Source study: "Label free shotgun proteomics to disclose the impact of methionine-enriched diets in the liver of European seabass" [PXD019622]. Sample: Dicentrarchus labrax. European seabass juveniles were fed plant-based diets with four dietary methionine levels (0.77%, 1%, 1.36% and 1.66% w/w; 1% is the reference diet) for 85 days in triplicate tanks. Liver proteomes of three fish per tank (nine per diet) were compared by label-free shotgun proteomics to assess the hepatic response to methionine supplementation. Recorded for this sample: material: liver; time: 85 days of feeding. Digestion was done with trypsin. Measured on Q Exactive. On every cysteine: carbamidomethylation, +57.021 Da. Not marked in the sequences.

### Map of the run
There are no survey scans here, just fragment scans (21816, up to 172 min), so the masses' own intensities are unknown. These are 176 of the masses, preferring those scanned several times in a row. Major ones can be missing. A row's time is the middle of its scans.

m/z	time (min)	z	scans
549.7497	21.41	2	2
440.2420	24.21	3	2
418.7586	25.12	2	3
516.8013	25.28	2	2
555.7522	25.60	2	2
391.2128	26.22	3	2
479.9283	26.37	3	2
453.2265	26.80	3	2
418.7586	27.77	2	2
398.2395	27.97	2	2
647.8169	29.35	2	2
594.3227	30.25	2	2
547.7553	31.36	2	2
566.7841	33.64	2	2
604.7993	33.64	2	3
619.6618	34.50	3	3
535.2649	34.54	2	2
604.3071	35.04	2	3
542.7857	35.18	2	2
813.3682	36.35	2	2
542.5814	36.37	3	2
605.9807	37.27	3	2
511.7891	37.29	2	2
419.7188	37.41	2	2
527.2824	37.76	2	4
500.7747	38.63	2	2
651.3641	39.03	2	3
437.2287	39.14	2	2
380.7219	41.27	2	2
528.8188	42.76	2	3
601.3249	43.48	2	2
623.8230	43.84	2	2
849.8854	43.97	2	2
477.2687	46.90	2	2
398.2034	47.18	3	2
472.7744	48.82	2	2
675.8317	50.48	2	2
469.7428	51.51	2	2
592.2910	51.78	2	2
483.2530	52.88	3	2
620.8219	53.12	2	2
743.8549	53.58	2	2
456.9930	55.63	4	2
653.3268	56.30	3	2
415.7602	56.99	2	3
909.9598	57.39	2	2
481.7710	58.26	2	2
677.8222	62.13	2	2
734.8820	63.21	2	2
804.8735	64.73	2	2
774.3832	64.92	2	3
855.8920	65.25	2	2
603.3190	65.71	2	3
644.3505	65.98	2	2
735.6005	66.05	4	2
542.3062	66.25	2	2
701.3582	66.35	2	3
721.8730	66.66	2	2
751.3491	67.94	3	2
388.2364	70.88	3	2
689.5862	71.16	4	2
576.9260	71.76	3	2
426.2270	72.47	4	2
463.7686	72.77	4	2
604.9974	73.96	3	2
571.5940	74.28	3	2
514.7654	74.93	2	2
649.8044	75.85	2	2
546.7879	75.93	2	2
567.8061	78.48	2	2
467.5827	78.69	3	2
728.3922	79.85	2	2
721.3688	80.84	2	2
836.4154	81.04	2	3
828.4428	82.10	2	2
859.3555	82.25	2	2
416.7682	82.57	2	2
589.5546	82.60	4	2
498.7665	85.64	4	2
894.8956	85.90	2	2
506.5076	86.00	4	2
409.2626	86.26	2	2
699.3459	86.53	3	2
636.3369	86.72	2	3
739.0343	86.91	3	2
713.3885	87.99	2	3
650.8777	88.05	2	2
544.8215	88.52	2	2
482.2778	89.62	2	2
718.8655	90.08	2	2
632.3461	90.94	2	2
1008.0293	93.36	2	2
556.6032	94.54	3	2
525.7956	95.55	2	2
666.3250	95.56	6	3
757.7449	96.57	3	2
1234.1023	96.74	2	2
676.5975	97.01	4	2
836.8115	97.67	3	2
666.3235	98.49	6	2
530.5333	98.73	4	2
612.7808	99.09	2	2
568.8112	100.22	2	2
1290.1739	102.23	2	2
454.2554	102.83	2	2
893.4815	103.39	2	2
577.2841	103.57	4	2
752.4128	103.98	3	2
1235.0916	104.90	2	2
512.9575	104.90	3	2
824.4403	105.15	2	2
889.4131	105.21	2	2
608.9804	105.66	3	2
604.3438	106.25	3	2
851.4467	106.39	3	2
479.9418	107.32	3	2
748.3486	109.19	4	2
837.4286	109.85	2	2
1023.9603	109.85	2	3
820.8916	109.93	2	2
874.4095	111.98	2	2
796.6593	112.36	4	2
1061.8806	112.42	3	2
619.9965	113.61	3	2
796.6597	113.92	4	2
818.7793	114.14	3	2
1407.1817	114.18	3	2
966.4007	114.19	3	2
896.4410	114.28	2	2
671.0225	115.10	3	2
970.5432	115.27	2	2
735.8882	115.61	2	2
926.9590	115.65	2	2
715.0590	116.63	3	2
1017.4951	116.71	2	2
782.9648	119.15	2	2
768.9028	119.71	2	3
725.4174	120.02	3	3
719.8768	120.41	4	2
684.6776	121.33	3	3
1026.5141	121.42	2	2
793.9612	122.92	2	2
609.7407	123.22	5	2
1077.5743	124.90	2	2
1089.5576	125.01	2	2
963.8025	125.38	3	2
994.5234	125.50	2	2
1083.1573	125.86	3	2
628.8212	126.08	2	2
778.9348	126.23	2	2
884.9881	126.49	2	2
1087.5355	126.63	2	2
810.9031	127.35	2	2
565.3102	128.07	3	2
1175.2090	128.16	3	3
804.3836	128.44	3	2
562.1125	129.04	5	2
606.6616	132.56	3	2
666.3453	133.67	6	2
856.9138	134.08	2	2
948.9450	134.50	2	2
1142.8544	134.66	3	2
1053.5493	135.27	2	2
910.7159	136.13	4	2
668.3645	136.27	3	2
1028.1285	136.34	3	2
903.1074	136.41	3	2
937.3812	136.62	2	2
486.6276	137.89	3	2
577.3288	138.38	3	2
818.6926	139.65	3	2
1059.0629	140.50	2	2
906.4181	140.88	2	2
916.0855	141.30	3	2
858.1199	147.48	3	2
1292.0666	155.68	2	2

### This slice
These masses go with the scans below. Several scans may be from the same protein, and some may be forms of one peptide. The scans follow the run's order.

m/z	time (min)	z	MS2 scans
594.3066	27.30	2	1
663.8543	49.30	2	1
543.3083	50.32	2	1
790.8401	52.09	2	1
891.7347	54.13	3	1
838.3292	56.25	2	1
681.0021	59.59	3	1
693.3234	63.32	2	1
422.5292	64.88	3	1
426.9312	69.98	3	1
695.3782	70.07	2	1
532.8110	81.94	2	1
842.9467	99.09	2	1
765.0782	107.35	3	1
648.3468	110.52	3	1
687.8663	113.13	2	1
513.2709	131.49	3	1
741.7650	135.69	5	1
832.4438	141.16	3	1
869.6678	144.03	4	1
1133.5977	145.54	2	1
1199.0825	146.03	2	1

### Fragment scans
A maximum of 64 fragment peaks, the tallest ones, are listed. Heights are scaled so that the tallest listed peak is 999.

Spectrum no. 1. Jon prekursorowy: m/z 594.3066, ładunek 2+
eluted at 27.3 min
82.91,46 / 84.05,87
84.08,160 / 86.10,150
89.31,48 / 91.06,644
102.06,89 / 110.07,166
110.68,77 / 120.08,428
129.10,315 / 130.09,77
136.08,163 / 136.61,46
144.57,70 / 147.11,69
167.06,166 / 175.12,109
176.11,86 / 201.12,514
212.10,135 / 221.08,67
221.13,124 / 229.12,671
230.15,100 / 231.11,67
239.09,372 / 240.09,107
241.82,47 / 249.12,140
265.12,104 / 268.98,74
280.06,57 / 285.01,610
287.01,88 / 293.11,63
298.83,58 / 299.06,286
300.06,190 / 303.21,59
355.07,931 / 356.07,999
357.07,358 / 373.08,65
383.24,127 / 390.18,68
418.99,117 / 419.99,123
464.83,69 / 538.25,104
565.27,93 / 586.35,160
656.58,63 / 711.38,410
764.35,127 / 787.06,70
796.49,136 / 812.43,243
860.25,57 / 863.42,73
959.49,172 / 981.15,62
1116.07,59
Identified fragments: 147.11 is y1 +K, 383.24 is y3 +HV, 711.38 is y7, 812.43 is y8 +T, 959.49 is y9 +F, 229.12 is b2 +VE, 129.10 is y1-H2O, 130.09 is y1-NH3, 201.12 is a2, 84.05 is imm. E-H2O, 84.08 is imm. K-NH3, 102.06 is imm. E, 110.07 is imm. H, 120.08 is imm. F
Best hit: VEFTGAAEHVK
Certainty: secure, 99%
Source protein: 'Cytochrome b-c1 complex subunit 2, mitochondrial' (QCR2, E6ZGP6)

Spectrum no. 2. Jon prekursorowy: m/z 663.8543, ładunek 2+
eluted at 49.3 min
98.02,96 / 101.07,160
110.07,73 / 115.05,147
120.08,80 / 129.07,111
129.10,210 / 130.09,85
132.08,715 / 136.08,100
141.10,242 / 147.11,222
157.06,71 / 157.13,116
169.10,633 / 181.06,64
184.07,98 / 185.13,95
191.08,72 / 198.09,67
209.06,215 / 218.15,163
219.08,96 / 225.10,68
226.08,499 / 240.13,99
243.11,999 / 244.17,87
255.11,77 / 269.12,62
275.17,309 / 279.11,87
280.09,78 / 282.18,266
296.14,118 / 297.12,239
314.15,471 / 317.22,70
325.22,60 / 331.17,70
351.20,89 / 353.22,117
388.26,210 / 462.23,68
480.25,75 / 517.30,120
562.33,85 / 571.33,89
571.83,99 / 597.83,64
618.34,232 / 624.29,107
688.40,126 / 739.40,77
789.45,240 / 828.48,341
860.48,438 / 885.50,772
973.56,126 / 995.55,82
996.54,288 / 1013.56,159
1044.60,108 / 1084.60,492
Identified fragments: 147.11 is y1 +K, 218.15 is y2 +A, 275.17 is y3 +G, 388.26 is y4 +I, 517.30 is y5 +E, 618.34 is y6 +T, 828.48 is y8 +PL, 885.50 is y9 +G, 1013.56 is y10 +Q, 1084.60 is y11 +A, 243.11 is b2 +NQ, 314.15 is b3 +A, 129.10 is y1-H2O, 130.09 is y1-NH3, 995.55 is y10-H2O, 996.54 is y10-NH3, 597.83 is y12-H2O^2, 225.10 is b2-H2O, 226.08 is b2-NH3, 296.14 is b3-H2O, 297.12 is b3-NH3, 129.07 is int GA, 101.07 is imm. Q
Best hit: NQAQGPLTEIGAK
Certainty: secure, 99%
Source protein: Cytochrome P450 family 27 subfamily A member 3 (A0A8C4FEL1)

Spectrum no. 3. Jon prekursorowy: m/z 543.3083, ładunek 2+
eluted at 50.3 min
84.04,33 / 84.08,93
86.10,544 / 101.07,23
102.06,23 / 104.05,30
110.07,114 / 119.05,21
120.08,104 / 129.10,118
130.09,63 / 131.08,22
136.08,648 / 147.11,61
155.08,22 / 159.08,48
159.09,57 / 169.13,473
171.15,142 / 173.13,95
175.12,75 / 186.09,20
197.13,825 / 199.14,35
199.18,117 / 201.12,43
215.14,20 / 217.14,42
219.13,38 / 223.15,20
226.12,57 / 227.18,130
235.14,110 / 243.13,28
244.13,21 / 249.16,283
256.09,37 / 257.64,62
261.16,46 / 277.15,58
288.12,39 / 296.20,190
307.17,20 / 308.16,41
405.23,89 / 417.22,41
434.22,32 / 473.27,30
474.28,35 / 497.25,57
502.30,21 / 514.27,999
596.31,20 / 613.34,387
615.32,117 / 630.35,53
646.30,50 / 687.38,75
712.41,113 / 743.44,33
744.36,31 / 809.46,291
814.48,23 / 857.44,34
Identified fragments: 175.12 is y1 +R, 417.22 is y4 +GNA, 514.27 is y5 +P, 257.64 is y5^2, 613.34 is y6 +V, 307.17 is y6^2, 712.41 is y7 +V, 809.46 is y8 +P, 405.23 is y8^2, 277.15 is b2 +LY, 473.27 is b4 +PV, 497.25 is y5-NH3, 596.31 is y6-NH3, 249.16 is a2, 155.08 is int PG, 169.13 is int PV-CO, 171.15 is int VV-CO, 186.09 is int NA, 197.13 is int PV, 199.14 is int VV, 296.20 is int PVV, 86.10 is imm. L/I, 136.08 is imm. Y
Best hit: LYPVVPGNAR
Certainty: secure, 99%
Source protein: Cytochrome P450 family 27 subfamily A member 3 (A0A8C4FEL1)

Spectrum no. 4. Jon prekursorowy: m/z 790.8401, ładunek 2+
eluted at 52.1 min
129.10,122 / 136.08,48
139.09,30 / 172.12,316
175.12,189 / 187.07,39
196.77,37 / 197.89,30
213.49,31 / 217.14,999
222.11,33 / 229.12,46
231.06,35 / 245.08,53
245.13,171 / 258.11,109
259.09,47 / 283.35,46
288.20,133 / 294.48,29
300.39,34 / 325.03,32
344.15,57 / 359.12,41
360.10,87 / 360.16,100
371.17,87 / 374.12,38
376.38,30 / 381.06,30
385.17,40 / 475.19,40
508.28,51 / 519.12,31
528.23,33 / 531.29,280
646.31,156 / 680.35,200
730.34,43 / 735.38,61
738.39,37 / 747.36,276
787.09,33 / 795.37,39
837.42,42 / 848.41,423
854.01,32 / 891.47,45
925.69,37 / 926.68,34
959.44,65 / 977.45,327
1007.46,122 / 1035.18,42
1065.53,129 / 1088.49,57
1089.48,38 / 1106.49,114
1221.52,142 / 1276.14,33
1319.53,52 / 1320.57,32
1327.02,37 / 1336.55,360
Identified fragments: 175.12 is y1 +R, 288.20 is y2 +L, 531.29 is y4 +NE, 646.31 is y5 +D, 747.36 is y6 +T, 848.41 is y7 +T, 977.45 is y8 +E, 1106.49 is y9 +E, 1221.52 is y10 +D, 1336.55 is y11 +D, 245.13 is b2 +ML, 360.16 is b3 +D, 475.19 is b4 +D, 730.34 is y6-NH3, 959.44 is y8-H2O, 1088.49 is y9-H2O, 217.14 is a2, 229.12 is int LD, 231.06 is int DD, 245.08 is int DE, 259.09 is int EE, 344.15 is int LDD, 359.12 is int DNE, 360.10 is int DDE, 374.12 is int DEE
Best hit: MLDDEETTDNELR
Certainty: secure, 99%
Source protein: Programmed cell death 6-interacting protein (pdcd6ip, A0A8P4KID1)

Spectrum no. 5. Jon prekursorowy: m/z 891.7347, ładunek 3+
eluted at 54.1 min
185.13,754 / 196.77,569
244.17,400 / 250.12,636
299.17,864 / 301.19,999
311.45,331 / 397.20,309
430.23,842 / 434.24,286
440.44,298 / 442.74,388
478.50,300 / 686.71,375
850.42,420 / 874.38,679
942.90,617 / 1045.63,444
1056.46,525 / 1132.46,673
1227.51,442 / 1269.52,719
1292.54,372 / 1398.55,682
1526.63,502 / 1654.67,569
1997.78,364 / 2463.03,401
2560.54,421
Identified fragments: 244.17 is y2 +PK, 301.19 is y3 +G, 430.23 is y4 +E, 874.38 is y8, 1132.46 is y10 +EE, 1269.52 is y11 +H, 1398.55 is y12 +E, 1526.63 is y13 +Q, 1654.67 is y15 +GA, 185.13 is b2 +LA, 299.17 is b3 +N, 1056.46 is b19-NH3^2
Best hit: LANYTNLTQGAQEHEEAEEDEGPK
Certainty: probable, 90%
Source protein: Solute carrier family 12 member 7b (slc12a7b, A0A8C4HAU8)

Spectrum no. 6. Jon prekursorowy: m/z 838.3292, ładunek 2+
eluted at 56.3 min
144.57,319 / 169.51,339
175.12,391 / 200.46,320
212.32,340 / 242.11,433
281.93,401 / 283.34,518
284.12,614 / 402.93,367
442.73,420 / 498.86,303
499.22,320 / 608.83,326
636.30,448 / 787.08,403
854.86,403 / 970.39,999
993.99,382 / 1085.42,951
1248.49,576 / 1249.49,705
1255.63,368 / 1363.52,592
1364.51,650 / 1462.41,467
Identified fragments: 175.12 is y1 +R, 636.30 is y5, 970.39 is y8 +SCS, 1085.42 is y9 +D, 1248.49 is y10 +Y, 1363.52 is y11 +D, 242.11 is b3 +SGP, 284.12 is int PAD, 1249.49 is y10 isotope
Best hit: SGPADYDSCSGCMLR
Certainty: secure, 99%
Source protein: Heterogeneous nuclear ribonucleoprotein H3 (2H9) (A0A8C4ELJ3)

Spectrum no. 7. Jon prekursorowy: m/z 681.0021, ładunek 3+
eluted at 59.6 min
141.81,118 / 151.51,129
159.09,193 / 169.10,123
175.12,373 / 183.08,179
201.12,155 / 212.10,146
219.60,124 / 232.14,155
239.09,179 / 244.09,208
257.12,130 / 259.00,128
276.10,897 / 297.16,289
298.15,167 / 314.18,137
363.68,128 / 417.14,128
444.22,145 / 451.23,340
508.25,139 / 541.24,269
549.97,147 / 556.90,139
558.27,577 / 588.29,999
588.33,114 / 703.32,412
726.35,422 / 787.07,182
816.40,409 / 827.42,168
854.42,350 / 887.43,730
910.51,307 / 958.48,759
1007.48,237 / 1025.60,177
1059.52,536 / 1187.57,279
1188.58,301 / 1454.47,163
Identified fragments: 175.12 is y1 +R, 451.23 is y3 +FE, 588.29 is y4 +H, 703.32 is y5 +D, 816.40 is y6 +L, 887.43 is y7 +A, 958.48 is y8 +A, 1059.52 is y9 +T, 1187.57 is y10 +Q, 444.22 is b3 +KWE, 558.27 is b4 +N, 726.35 is b6 +PA, 363.68 is b6^2, 854.42 is b7 +Q, 298.15 is b2-NH3, 541.24 is b4-NH3, 169.10 is int PA, 212.10 is int NP, 244.09 is int EN, 257.12 is int QQ, 297.16 is int PAQ, 159.09 is imm. W, 1188.58 is y10 isotope
Best hit: KWENPAQQTAALDHFER
Certainty: secure, 99%
Source protein: cAMP-dependent protein kinase catalytic subunit alpha (prkacaa, A0A8C4DW79)

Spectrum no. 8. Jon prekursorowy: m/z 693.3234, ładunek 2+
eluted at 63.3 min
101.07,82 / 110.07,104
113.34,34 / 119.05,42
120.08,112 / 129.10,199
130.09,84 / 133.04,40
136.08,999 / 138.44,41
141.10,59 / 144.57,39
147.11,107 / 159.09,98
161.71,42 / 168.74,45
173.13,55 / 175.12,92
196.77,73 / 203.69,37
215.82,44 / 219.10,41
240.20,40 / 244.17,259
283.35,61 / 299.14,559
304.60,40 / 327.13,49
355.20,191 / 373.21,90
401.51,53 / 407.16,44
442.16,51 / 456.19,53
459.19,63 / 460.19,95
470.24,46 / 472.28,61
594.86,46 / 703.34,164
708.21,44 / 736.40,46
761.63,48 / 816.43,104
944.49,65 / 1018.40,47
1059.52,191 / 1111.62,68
Identified fragments: 147.11 is y1 +K, 244.17 is y2 +P, 373.21 is y3 +E, 472.28 is y4 +V, 703.34 is y6 +CA, 816.43 is y7 +L, 944.49 is y8 +Q, 1059.52 is y9 +D, 327.13 is b2 +YY, 442.16 is b3 +D, 129.10 is y1-H2O, 130.09 is y1-NH3, 355.20 is y3-H2O, 299.14 is a2, 407.16 is int YDQ, 460.19 is int CAVE, 101.07 is imm. Q, 133.04 is imm. C(cam), 136.08 is imm. Y
Best hit: YYDQLCAVEPK
Certainty: secure, 99%
Source protein: Programmed cell death 6-interacting protein (pdcd6ip, A0A8P4KID1)

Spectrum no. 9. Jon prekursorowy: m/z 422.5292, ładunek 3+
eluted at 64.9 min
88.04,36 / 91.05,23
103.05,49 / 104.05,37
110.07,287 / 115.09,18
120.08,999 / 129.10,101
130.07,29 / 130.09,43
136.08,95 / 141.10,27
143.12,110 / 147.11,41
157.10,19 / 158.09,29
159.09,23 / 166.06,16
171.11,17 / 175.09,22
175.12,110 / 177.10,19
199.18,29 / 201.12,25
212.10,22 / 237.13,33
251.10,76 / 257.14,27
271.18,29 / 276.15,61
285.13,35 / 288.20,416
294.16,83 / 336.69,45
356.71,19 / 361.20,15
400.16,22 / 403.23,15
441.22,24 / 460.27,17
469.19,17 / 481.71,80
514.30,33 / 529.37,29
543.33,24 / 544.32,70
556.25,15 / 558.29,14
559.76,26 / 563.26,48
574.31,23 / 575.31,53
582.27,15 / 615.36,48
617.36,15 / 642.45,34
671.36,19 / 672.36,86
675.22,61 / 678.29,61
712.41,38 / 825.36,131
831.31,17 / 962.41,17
Identified fragments: 175.12 is y1 +R, 288.20 is y2 +I, 403.23 is y3 +D, 563.26 is y4 +C, 678.29 is y5 +D, 825.36 is y6 +F, 962.41 is y7 +H, 481.71 is y7^2, 559.76 is y9^2 +GV, 441.22 is b4, 158.09 is y1-NH3, 271.18 is y2-NH3, 177.10 is a2, 129.10 is int GV-CO, 157.10 is int GV, 237.13 is int VH, 257.14 is int HF-CO, 285.13 is int HF, 294.16 is int GVH, 400.16 is int HFD, 88.04 is imm. D, 110.07 is imm. H, 120.08 is imm. F
Best hit: FGVHFDCDIR
Certainty: secure, 99%
Source protein: RNA 3'-terminal phosphate cyclase (rtca, A0A8P4GJZ1)

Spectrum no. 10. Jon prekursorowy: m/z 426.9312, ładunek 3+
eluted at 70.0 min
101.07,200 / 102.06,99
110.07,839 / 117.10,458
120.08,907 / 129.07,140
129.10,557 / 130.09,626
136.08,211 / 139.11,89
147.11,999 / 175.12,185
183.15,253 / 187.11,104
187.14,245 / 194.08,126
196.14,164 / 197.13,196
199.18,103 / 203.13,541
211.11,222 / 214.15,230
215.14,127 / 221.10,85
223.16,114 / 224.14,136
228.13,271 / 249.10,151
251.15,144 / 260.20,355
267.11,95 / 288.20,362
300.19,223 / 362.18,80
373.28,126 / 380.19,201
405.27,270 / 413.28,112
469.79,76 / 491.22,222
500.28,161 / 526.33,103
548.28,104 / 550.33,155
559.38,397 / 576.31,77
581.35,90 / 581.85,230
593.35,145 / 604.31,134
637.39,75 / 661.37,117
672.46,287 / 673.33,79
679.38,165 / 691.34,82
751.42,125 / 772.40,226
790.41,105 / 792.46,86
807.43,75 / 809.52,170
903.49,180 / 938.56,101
Identified fragments: 147.11 is y1 +K, 260.20 is y2 +I, 373.28 is y3 +L, 187.14 is y3^2, 559.38 is y5 +SV, 672.46 is y6 +I, 809.52 is y7 +H, 405.27 is y7^2, 938.56 is y8 +E, 469.79 is y8^2, 526.33 is y9^2 +I, 228.13 is b2 +VQ, 807.43 is b7, 129.10 is y1-H2O, 130.09 is y1-NH3, 581.35 is y10-H2O^2, 581.85 is y10-NH3^2, 211.11 is b2-NH3, 790.41 is b7-NH3, 300.19 is int ISV, 362.18 is int IEH-H2O, 380.19 is int IEH, 413.28 is int ISVL, 101.07 is imm. Q, 102.06 is imm. E, 110.07 is imm. H
Best hit: VQIEHISVLIK
Certainty: secure, 99%
Source protein: 26S proteasome non-ATPase regulatory subunit 11 (PSMD11, E6ZI09)

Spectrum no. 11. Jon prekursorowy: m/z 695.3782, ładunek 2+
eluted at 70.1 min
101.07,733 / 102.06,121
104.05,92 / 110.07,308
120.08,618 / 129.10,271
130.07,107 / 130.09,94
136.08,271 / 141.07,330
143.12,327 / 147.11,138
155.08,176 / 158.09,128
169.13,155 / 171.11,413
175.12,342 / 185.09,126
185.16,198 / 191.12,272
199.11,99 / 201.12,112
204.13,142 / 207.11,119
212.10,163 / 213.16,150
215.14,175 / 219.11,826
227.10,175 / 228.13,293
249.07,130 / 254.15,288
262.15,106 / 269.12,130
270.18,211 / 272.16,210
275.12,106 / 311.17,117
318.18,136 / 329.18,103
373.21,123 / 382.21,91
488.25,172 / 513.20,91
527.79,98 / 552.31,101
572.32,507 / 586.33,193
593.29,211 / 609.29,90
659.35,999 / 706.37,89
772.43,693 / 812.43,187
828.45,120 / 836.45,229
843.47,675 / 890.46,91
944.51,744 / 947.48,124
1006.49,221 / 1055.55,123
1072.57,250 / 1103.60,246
Identified fragments: 175.12 is y1 +R, 572.32 is y6, 659.35 is y7 +S, 772.43 is y8 +I, 843.47 is y9 +A, 944.51 is y10 +T, 1072.57 is y11 +Q, 586.33 is y12^2 +V, 219.11 is b2 +FA, 318.18 is b3 +V, 158.09 is y1-NH3, 1055.55 is y11-NH3, 527.79 is y11-H2O^2, 191.12 is a2, 143.12 is int AV-CO, 171.11 is int AV, 185.09 is int SP, 201.12 is int IS, 228.13 is int VQ, 254.15 is int AIS-H2O, 272.16 is int AIS, 311.17 is int VQT-H2O, 329.18 is int VQT, 373.21 is int TAIS, 101.07 is imm. Q, 120.08 is imm. F
Best hit: FAVQTAISPVSGGR
Certainty: secure, 99%
Source protein: von Willebrand factor (vwf, A0A8C4DJT8)

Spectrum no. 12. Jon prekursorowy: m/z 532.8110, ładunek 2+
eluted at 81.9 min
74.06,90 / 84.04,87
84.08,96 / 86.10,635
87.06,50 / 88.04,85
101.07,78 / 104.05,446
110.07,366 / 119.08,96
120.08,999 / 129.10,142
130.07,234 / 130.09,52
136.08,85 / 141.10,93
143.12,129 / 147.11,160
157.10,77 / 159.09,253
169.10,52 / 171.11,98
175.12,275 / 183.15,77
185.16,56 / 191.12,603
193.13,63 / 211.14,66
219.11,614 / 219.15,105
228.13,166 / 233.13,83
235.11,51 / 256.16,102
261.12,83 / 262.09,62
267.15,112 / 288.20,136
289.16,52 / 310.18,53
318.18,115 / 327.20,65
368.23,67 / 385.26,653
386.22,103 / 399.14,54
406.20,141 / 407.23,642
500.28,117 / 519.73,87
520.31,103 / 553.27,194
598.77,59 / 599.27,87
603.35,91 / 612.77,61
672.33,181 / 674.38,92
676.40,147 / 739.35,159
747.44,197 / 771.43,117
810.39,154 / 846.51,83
Identified fragments: 147.11 is y1 +K, 310.18 is y2 +Y, 407.23 is y3 +P, 520.31 is y4 +L, 676.40 is y6 +GV, 747.44 is y7 +A, 846.51 is y8 +V, 219.11 is b2 +AF, 318.18 is b3 +V, 129.10 is y1-H2O, 130.09 is y1-NH3, 191.12 is a2, 143.12 is int VA-CO, 157.10 is int GV, 171.11 is int VA, 183.15 is int LP-CO, 211.14 is int LP, 228.13 is int VAG, 233.13 is int PY-CO, 261.12 is int PY, 327.20 is int VAGV, 84.08 is imm. K-NH3, 86.10 is imm. L/I, 120.08 is imm. F, 136.08 is imm. Y
Best hit: AFVAGVLPYK
Certainty: secure, 99%
Source protein: RNA 3'-terminal phosphate cyclase (rtca, A0A8P4GJZ1)

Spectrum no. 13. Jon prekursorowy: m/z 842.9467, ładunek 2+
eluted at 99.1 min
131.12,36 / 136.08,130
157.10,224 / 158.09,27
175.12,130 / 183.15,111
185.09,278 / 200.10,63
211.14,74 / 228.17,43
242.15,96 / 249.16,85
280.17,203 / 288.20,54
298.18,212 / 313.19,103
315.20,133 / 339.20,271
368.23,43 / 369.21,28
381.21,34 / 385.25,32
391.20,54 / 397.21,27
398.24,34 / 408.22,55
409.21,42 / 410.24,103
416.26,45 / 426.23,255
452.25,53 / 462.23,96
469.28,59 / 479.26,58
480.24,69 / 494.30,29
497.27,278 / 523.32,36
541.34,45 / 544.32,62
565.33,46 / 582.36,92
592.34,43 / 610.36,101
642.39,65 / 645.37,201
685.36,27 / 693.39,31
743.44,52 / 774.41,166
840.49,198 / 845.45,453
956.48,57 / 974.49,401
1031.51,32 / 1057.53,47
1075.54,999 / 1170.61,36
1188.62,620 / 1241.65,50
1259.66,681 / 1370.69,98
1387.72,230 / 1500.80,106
Identified fragments: 175.12 is y1 +R, 288.20 is y2 +L, 416.26 is y3 +Q, 544.32 is y4 +Q, 645.37 is y5 +T, 774.41 is y6 +E, 845.45 is y7 +A, 974.49 is y8 +E, 1075.54 is y9 +T, 1188.62 is y10 +L, 1259.66 is y11 +A, 1387.72 is y12 +Q, 1500.80 is y13 +L, 185.09 is b2 +SP, 298.18 is b3 +L, 426.23 is b4 +Q, 497.27 is b5 +A, 610.36 is b6 +L, 158.09 is y1-NH3, 956.48 is y8-H2O, 1057.53 is y9-H2O, 1170.61 is y10-H2O, 1241.65 is y11-H2O, 1370.69 is y12-NH3, 685.36 is y12-H2O^2, 280.17 is b3-H2O, 408.22 is b4-H2O, 409.21 is b4-NH3, 479.26 is b5-H2O, 480.24 is b5-NH3, 592.34 is b6-H2O, 693.39 is b7-H2O, 157.10 is a2, 398.24 is a4, 469.28 is a5, 582.36 is a6, 183.15 is int PL-CO, 200.10 is int QA, 211.14 is int PL, 242.15 is int LQ, 313.19 is int LQA, 339.20 is int PLQ, 410.24 is int PLQA, 523.32 is int PLQAL
Best hit: SPLQALTEAETQQLR
Certainty: secure, 99%
Source protein: 4-hydroxy-2-oxoglutarate aldolase, mitochondrial (hoga1, A0A8C4DU53)

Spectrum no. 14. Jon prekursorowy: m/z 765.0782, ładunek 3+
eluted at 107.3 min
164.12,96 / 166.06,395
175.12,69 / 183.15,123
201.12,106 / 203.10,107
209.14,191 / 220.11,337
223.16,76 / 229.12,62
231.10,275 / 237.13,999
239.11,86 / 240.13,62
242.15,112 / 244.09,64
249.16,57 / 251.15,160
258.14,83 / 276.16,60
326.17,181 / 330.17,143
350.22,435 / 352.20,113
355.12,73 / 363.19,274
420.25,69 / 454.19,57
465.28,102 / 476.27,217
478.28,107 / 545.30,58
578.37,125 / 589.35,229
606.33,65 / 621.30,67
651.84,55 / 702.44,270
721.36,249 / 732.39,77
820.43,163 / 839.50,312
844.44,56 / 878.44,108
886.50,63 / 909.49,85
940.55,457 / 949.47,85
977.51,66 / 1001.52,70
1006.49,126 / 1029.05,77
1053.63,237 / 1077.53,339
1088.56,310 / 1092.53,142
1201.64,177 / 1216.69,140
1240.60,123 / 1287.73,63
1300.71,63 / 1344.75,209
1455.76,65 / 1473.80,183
Identified fragments: 276.16 is y2 +EK, 363.19 is y3 +S, 476.27 is y4 +L, 589.35 is y5 +L, 702.44 is y6 +L, 839.50 is y7 +H, 420.25 is y7^2, 940.55 is y8 +T, 1053.63 is y9 +L, 1216.69 is y10 +Y, 1287.73 is y11 +A, 1344.75 is y12 +G, 1473.80 is y13 +E, 844.44 is y15^2 +DV, 1029.05 is y18^2 +LQQ, 237.13 is b2 +VH, 350.22 is b3 +L, 478.28 is b4 +Q, 606.33 is b5 +Q, 721.36 is b6 +D, 820.43 is b7 +V, 949.47 is b8 +E, 1006.49 is b9 +G, 1077.53 is b10 +A, 1240.60 is b11 +Y, 909.49 is b16^2, 258.14 is y2-H2O, 209.14 is a2, 201.12 is int LS, 223.16 is int HL-CO, 229.12 is int VE, 239.11 is int TH, 242.15 is int LQ, 244.09 is int QD, 251.15 is int HL, 330.17 is int LSE, 352.20 is int LTH, 465.28 is int LTHL
Best hit: VHLQQDVEGAYLTHLLLSEK
Certainty: secure, 99%
Source protein: Cytochrome P450 family 27 subfamily A member 3 (A0A8C4FEL1)

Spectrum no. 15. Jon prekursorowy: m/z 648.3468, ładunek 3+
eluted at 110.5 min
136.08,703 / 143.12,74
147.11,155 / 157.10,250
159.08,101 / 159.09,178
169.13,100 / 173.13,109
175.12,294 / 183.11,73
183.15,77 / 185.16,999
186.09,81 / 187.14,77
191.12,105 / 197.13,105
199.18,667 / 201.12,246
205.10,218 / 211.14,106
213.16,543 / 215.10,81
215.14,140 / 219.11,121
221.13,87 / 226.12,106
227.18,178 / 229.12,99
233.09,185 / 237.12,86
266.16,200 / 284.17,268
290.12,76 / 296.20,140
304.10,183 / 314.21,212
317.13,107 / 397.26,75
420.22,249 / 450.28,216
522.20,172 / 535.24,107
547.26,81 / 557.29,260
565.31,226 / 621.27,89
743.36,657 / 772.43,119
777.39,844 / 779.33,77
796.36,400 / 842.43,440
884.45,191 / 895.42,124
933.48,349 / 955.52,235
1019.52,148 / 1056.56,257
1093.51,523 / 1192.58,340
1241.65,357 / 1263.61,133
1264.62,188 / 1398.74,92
Identified fragments: 147.11 is y1 +K, 284.17 is y2 +H, 397.26 is y3 +I, 557.29 is y4 +C, 743.36 is y5 +W, 842.43 is y6 +V, 955.52 is y7 +L, 1056.56 is y8 +T, 1241.65 is y10 +GQ, 213.16 is b2 +VL, 314.21 is b3 +T, 266.16 is y2-H2O, 296.20 is b3-H2O, 185.16 is a2, 290.12 is int MTG, 159.09 is imm. W
Best hit: VLTMTGVGQTLVWCIHK
Certainty: secure, 99%
Source protein: GTP cyclohydrolase 1 feedback regulatory protein (gchfr, A0A8P4GHK8)
Apparently also in the isolation window: ILDGMFAVCGVPDDKFR, 3+, precursor 647.32. Ions: 175.12 is y1, 227.18 is b2, 450.28 is y3, 565.31 is y4, 777.39 is y6, 933.48 is y8, 1093.51 is y9, 1192.58 is y10, 1263.61 is y11

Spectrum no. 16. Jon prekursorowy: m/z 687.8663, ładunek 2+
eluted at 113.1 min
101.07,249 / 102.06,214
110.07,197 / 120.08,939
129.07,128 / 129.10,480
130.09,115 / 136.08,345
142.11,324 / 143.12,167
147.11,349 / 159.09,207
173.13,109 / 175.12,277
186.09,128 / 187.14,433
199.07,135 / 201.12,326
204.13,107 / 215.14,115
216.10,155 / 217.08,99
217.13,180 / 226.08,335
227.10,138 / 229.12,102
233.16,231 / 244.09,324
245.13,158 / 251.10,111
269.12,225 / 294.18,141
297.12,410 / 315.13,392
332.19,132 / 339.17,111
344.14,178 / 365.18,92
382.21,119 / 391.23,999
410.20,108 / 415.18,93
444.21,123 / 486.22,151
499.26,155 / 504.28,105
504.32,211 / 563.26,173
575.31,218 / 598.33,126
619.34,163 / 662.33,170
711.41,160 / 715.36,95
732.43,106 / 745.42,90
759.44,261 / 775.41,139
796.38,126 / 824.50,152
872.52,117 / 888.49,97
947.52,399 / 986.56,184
Identified fragments: 147.11 is y1 +K, 294.18 is y2 +F, 391.23 is y3 +P, 504.32 is y4 +I, 619.34 is y5 +D, 732.43 is y6 +L, 947.52 is y8 +SQ, 244.09 is b2 +EN, 315.13 is b3 +A, 129.10 is y1-H2O, 130.09 is y1-NH3, 226.08 is b2-H2O, 297.12 is b3-H2O, 410.20 is b4-H2O, 102.06 is a1, 216.10 is a2, 444.21 is int SQLD, 101.07 is imm. Q, 120.08 is imm. F
Best hit: ENALSQLDIPFK
Certainty: secure, 99%
Source protein: Vacuolar protein sorting 13 homolog A (vps13a, A0A8P4KI59)

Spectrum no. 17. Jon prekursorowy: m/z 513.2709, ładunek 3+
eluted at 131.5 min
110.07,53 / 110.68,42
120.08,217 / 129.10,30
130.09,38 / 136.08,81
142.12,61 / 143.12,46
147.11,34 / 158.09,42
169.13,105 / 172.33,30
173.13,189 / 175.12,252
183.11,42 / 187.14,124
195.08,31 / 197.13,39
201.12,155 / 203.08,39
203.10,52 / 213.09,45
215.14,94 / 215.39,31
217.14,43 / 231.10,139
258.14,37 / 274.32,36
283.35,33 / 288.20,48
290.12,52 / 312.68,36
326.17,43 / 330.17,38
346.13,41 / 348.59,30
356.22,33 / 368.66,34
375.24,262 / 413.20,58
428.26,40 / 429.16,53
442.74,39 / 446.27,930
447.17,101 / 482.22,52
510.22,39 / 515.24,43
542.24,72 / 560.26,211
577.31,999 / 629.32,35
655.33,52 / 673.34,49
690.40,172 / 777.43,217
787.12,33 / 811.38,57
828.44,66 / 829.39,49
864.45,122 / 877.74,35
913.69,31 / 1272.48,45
Identified fragments: -
Best hit: unidentified

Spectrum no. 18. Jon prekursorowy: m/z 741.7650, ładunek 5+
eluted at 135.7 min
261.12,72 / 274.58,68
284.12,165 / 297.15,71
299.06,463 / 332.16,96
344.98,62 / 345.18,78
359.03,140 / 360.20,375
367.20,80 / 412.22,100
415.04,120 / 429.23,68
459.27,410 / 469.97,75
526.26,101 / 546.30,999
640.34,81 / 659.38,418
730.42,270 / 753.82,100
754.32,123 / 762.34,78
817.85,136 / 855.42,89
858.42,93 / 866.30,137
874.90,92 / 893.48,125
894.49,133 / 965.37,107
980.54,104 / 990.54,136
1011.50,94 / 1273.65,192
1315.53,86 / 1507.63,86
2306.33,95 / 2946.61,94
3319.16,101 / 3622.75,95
Identified fragments: 360.20 is y3 +ANR, 459.27 is y4 +V, 546.30 is y5 +S, 659.38 is y6 +L, 730.42 is y7 +A, 893.48 is y8 +Y, 990.54 is y9 +P, 1273.65 is y12 +PDA, 345.18 is b3 +TKD, 866.30 is b7, 965.37 is b8 +V, 753.82 is b13^2, 817.85 is b14^2 +Q, 261.12 is int PY, 284.12 is int PDA, 332.16 is int APY, 412.22 is int KPDA, 754.32 is b13^2 isotope, 894.49 is y8 isotope
Best hit: TKDCMDDVHVSFAQLLSELNKPDAPYALSVANR
Certainty: probable, 90%
Source protein: Leukocyte elastase inhibitor (ILEU, E6ZI89)

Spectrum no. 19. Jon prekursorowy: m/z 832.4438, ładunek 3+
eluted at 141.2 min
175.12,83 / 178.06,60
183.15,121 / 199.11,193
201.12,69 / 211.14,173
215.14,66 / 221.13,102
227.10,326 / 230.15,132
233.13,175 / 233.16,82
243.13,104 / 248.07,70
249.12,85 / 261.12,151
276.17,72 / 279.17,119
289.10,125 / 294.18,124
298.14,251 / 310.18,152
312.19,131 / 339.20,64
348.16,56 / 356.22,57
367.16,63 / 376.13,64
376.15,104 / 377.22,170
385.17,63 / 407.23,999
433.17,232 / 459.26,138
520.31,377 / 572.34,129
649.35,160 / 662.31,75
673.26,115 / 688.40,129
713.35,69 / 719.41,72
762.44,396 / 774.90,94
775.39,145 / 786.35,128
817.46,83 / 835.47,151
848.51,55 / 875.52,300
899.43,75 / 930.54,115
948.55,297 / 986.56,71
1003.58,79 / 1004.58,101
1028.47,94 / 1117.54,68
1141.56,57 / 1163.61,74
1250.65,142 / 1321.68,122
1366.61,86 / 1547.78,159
Identified fragments: 310.18 is y2 +YK, 407.23 is y3 +P, 520.31 is y4 +L, 649.35 is y5 +E, 762.44 is y6 +L, 875.52 is y7 +I, 1003.58 is y8 +Q, 1163.61 is y9 +C, 1250.65 is y10 +S, 1321.68 is y11 +A, 1547.78 is y13 +PE, 230.15 is b2 +TK, 377.22 is b3 +F, 294.18 is b5^2 +PL, 688.40 is b6 +T, 835.47 is b7 +F, 948.55 is b8 +I, 986.56 is y8-NH3, 817.46 is b7-H2O, 930.54 is b8-H2O, 183.15 is int PL-CO, 199.11 is int PE-CO, 211.14 is int PL, 215.14 is int LT, 221.13 is int TF-CO, 227.10 is int PE, 233.13 is int PY-CO, 243.13 is int LE, 248.07 is int SC, 249.12 is int TF, 261.12 is int PY, 289.10 is int CQ, 298.14 is int PEA, 312.19 is int PLT, 356.22 is int ILE, 376.13 is int SCQ, 385.17 is int PEAS, 459.26 is int FPLT, 572.34 is int PLTFI, 673.26 is int PEASCQ
Best hit: TKFPLTFIPEASCQILELPYK
Certainty: secure, 99%
Source protein: Leukocyte elastase inhibitor (ILEU, E6ZI89)

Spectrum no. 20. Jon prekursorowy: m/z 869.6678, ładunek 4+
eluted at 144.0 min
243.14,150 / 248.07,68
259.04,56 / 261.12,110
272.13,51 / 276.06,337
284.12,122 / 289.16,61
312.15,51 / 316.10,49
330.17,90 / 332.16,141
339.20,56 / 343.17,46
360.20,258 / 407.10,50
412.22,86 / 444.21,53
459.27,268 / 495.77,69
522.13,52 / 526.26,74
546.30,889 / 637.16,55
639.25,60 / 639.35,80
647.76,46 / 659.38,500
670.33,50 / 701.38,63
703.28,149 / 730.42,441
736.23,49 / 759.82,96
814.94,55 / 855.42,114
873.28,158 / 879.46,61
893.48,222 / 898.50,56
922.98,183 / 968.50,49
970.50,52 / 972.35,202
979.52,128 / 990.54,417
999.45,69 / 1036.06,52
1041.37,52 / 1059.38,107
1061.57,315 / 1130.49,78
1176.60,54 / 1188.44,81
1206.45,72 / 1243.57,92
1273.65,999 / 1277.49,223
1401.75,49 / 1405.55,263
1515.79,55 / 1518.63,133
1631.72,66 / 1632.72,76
Relative to scan 18, this peptide measures about 229.15 Da lighter. Recurring here: scan 18's y3, y4, y5, y6, y7, y8, y9 and y12. Shifted by that mass, divided by the ion's charge: scan 18's b7 to 637.16 (b5 here), b8 to 736.23 (b6 here), b13^2 to 639.25 (b11^2 here), b14^2 to 703.28 (b12^2 here).
Identified fragments: 289.16 is y2 +NR, 360.20 is y3 +A, 459.27 is y4 +V, 546.30 is y5 +S, 659.38 is y6 +L, 730.42 is y7 +A, 893.48 is y8 +Y, 990.54 is y9 +P, 495.77 is y9^2, 1061.57 is y10 +A, 1176.60 is y11 +D, 1273.65 is y12 +P, 1401.75 is y13 +K, 701.38 is y13^2, 1515.79 is y14 +N, 814.94 is y15^2 +L, 879.46 is y16^2 +E, 922.98 is y17^2 +S, 979.52 is y18^2 +L, 1036.06 is y19^2 +L, 276.06 is b2 +DC, 407.10 is b3 +M, 522.13 is b4 +D, 637.16 is b5 +D, 736.23 is b6 +V, 873.28 is b7 +H, 972.35 is b8 +V, 1059.38 is b9 +S, 1206.45 is b10 +F, 1277.49 is b11 +A, 639.25 is b11^2, 1405.55 is b12 +Q, 703.28 is b12^2, 1518.63 is b13 +L, 759.82 is b13^2, 1631.72 is b14 +L, 1243.57 is b22^2, 272.13 is y2-NH3, 343.17 is y3-NH3, 1041.37 is b9-H2O, 1188.44 is b10-H2O, 248.07 is a2, 243.14 is int NK, 261.12 is int PY, 284.12 is int PDA, 312.15 is int LSE-H2O, 330.17 is int LSE, 332.16 is int APY, 412.22 is int KPDA, 444.21 is int SELN, 1632.72 is b14 isotope
Best hit: DCMDDVHVSFAQLLSELNKPDAPYALSVANR
Certainty: secure, 99%
Source protein: Leukocyte elastase inhibitor (ILEU, E6ZI89)

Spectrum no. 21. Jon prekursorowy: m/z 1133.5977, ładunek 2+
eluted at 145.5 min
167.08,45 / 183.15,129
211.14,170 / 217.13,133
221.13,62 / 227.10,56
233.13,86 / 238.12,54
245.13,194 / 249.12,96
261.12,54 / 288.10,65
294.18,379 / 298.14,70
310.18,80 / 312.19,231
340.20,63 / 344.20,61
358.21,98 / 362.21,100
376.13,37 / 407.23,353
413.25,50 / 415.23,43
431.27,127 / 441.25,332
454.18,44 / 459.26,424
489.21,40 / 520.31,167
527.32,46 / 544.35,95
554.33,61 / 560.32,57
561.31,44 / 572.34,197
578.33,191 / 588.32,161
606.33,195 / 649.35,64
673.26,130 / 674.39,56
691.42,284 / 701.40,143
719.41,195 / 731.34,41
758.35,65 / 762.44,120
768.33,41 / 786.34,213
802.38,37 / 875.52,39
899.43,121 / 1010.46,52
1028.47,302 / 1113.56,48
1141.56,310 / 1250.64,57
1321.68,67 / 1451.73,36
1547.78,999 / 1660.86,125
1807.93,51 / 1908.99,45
Against scan 19, this peptide measures about 229.13 Da lighter. The peaks in common include scan 19's y3, y4, y5, y6, y7, y10, y11 and y13. Shifted by that mass: scan 19's b7 to 606.33 (b5 here), b8 to 719.41 (b6 here).
Identified fragments: 310.18 is y2 +YK, 407.23 is y3 +P, 520.31 is y4 +L, 649.35 is y5 +E, 762.44 is y6 +L, 875.52 is y7 +I, 1250.64 is y10 +SCQ, 1321.68 is y11 +A, 1547.78 is y13 +PE, 1660.86 is y14 +I, 1807.93 is y15 +F, 1908.99 is y16 +T, 245.13 is b2 +FP, 358.21 is b3 +L, 459.26 is b4 +T, 606.33 is b5 +F, 719.41 is b6 +I, 340.20 is b3-H2O, 441.25 is b4-H2O, 588.32 is b5-H2O, 701.40 is b6-H2O, 217.13 is a2, 431.27 is a4, 578.33 is a5, 691.42 is a6, 183.15 is int PL-CO, 211.14 is int PL, 221.13 is int TF-CO, 227.10 is int PE, 233.13 is int PY-CO, 249.12 is int TF, 261.12 is int PY, 294.18 is int PLT-H2O, 298.14 is int PEA, 312.19 is int PLT, 344.20 is int LTF-H2O, 362.21 is int LTF, 376.13 is int SCQ, 489.21 is int SCQI, 572.34 is int PLTFI, 673.26 is int PEASCQ
Best hit: FPLTFIPEASCQILELPYK
Certainty: secure, 99%
Source protein: Leukocyte elastase inhibitor (ILEU, E6ZI89)

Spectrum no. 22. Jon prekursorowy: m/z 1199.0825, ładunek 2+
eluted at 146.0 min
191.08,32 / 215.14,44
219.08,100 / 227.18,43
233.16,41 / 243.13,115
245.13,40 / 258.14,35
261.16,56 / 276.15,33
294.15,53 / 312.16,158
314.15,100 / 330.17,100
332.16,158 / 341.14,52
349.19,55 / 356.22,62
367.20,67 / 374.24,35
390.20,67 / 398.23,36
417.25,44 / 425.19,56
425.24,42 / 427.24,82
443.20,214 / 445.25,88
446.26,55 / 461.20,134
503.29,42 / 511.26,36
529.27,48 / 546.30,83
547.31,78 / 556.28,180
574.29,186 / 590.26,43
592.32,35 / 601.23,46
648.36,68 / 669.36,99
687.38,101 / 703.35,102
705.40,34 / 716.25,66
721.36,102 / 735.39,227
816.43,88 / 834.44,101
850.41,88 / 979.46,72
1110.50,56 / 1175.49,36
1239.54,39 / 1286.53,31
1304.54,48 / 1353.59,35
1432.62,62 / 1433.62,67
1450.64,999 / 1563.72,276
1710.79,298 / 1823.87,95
Identified fragments: 276.15 is y2 +EK, 446.26 is y4 +GL, 547.31 is y5 +T, 648.36 is y6 +T, 735.39 is y7 +S, 850.41 is y8 +D, 979.46 is y9 +E, 1110.50 is y10 +M, 1239.54 is y11 +E, 1353.59 is y12 +N, 1450.64 is y13 +P, 1563.72 is y14 +L, 1710.79 is y15 +F, 1823.87 is y16 +I, 243.13 is b2 +EL, 330.17 is b3 +S, 461.20 is b4 +M, 574.29 is b5 +L, 687.38 is b6 +I, 834.44 is b7 +F, 258.14 is y2-H2O, 1432.62 is y13-H2O, 1433.62 is y13-NH3, 312.16 is b3-H2O, 443.20 is b4-H2O, 556.28 is b5-H2O, 669.36 is b6-H2O, 816.43 is b7-H2O, 215.14 is a2, 546.30 is a5, 191.08 is int SM-CO, 219.08 is int SM, 227.18 is int LI, 233.16 is int IF-CO, 245.13 is int ML, 261.16 is int IF, 314.15 is int LSM-H2O, 332.16 is int LSM, 341.14 is int PNE, 374.24 is int LIF, 445.25 is int LSML, 601.23 is int PNEME, 716.25 is int PNEMED
Best hit: ELSMLIFLPNEMEDSTTGLEK
Certainty: secure, 99%
Source protein: Leukocyte elastase inhibitor (ILEU, E6ZI89)

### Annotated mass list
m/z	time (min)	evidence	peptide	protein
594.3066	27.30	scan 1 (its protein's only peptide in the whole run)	VEFTGAAEHVK	QCR2 (rests on one peptide)
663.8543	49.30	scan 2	NQAQGPLTEIGAK	Cytochrome P450 family 27 subfamily A member 3 (A0A8C4FEL1)
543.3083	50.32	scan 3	LYPVVPGNAR	Cytochrome P450 family 27 subfamily A member 3 (A0A8C4FEL1)
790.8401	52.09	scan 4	MLDDEETTDNELR	pdcd6ip
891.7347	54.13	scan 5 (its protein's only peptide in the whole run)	LANYTNLTQGAQEHEEAEEDEGPK	slc12a7b (rests on one peptide)
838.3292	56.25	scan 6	SGPADYDSCSGCMLR	Heterogeneous nuclear ribonucleoprotein H3 (2H9) (A0A8C4ELJ3)
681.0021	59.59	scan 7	KWENPAQQTAALDHFER	prkacaa
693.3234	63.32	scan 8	YYDQLCAVEPK	pdcd6ip
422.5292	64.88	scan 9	FGVHFDCDIR	rtca
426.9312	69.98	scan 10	VQIEHISVLIK	PSMD11
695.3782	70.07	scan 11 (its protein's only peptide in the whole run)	FAVQTAISPVSGGR	vwf (rests on one peptide)
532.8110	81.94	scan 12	AFVAGVLPYK	rtca
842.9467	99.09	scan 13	SPLQALTEAETQQLR	hoga1
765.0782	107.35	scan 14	VHLQQDVEGAYLTHLLLSEK	Cytochrome P450 family 27 subfamily A member 3 (A0A8C4FEL1)
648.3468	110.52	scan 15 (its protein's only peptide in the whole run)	VLTMTGVGQTLVWCIHK	gchfr (rests on one peptide)
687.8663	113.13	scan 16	ENALSQLDIPFK	vps13a
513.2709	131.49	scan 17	unknown	-
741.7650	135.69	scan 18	TKDCMDDVHVSFAQLLSELNKPDAPYALSVANR	ILEU
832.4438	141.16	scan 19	TKFPLTFIPEASCQILELPYK	ILEU
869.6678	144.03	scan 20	DCMDDVHVSFAQLLSELNKPDAPYALSVANR	ILEU
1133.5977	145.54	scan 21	FPLTFIPEASCQILELPYK	ILEU
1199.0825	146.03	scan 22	ELSMLIFLPNEMEDSTTGLEK	ILEU

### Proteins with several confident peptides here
- Scans 2, 3 and 14: 3 peptides of Cytochrome P450 family 27 subfamily A member 3 (A0A8C4FEL1). These scans cover residues 182-194, 338-357 and 434-443 of its 580 residues.
- Scans 4 and 8: 2 peptides of Programmed cell death 6-interacting protein (pdcd6ip, A0A8P4KID1). These scans cover residues 70-80 and 461-473 of its 888 residues.
- Scans 9 and 12: 2 peptides of RNA 3'-terminal phosphate cyclase (rtca, A0A8P4GJZ1). These scans cover residues 154-163 and 203-212 of its 371 residues.
- Scans 18, 19, 20, 21 and 22: 5 peptides of Leukocyte elastase inhibitor (ILEU, E6ZI89). These scans cover residues 63-95, 206-226 and 229-249 of its 384 residues.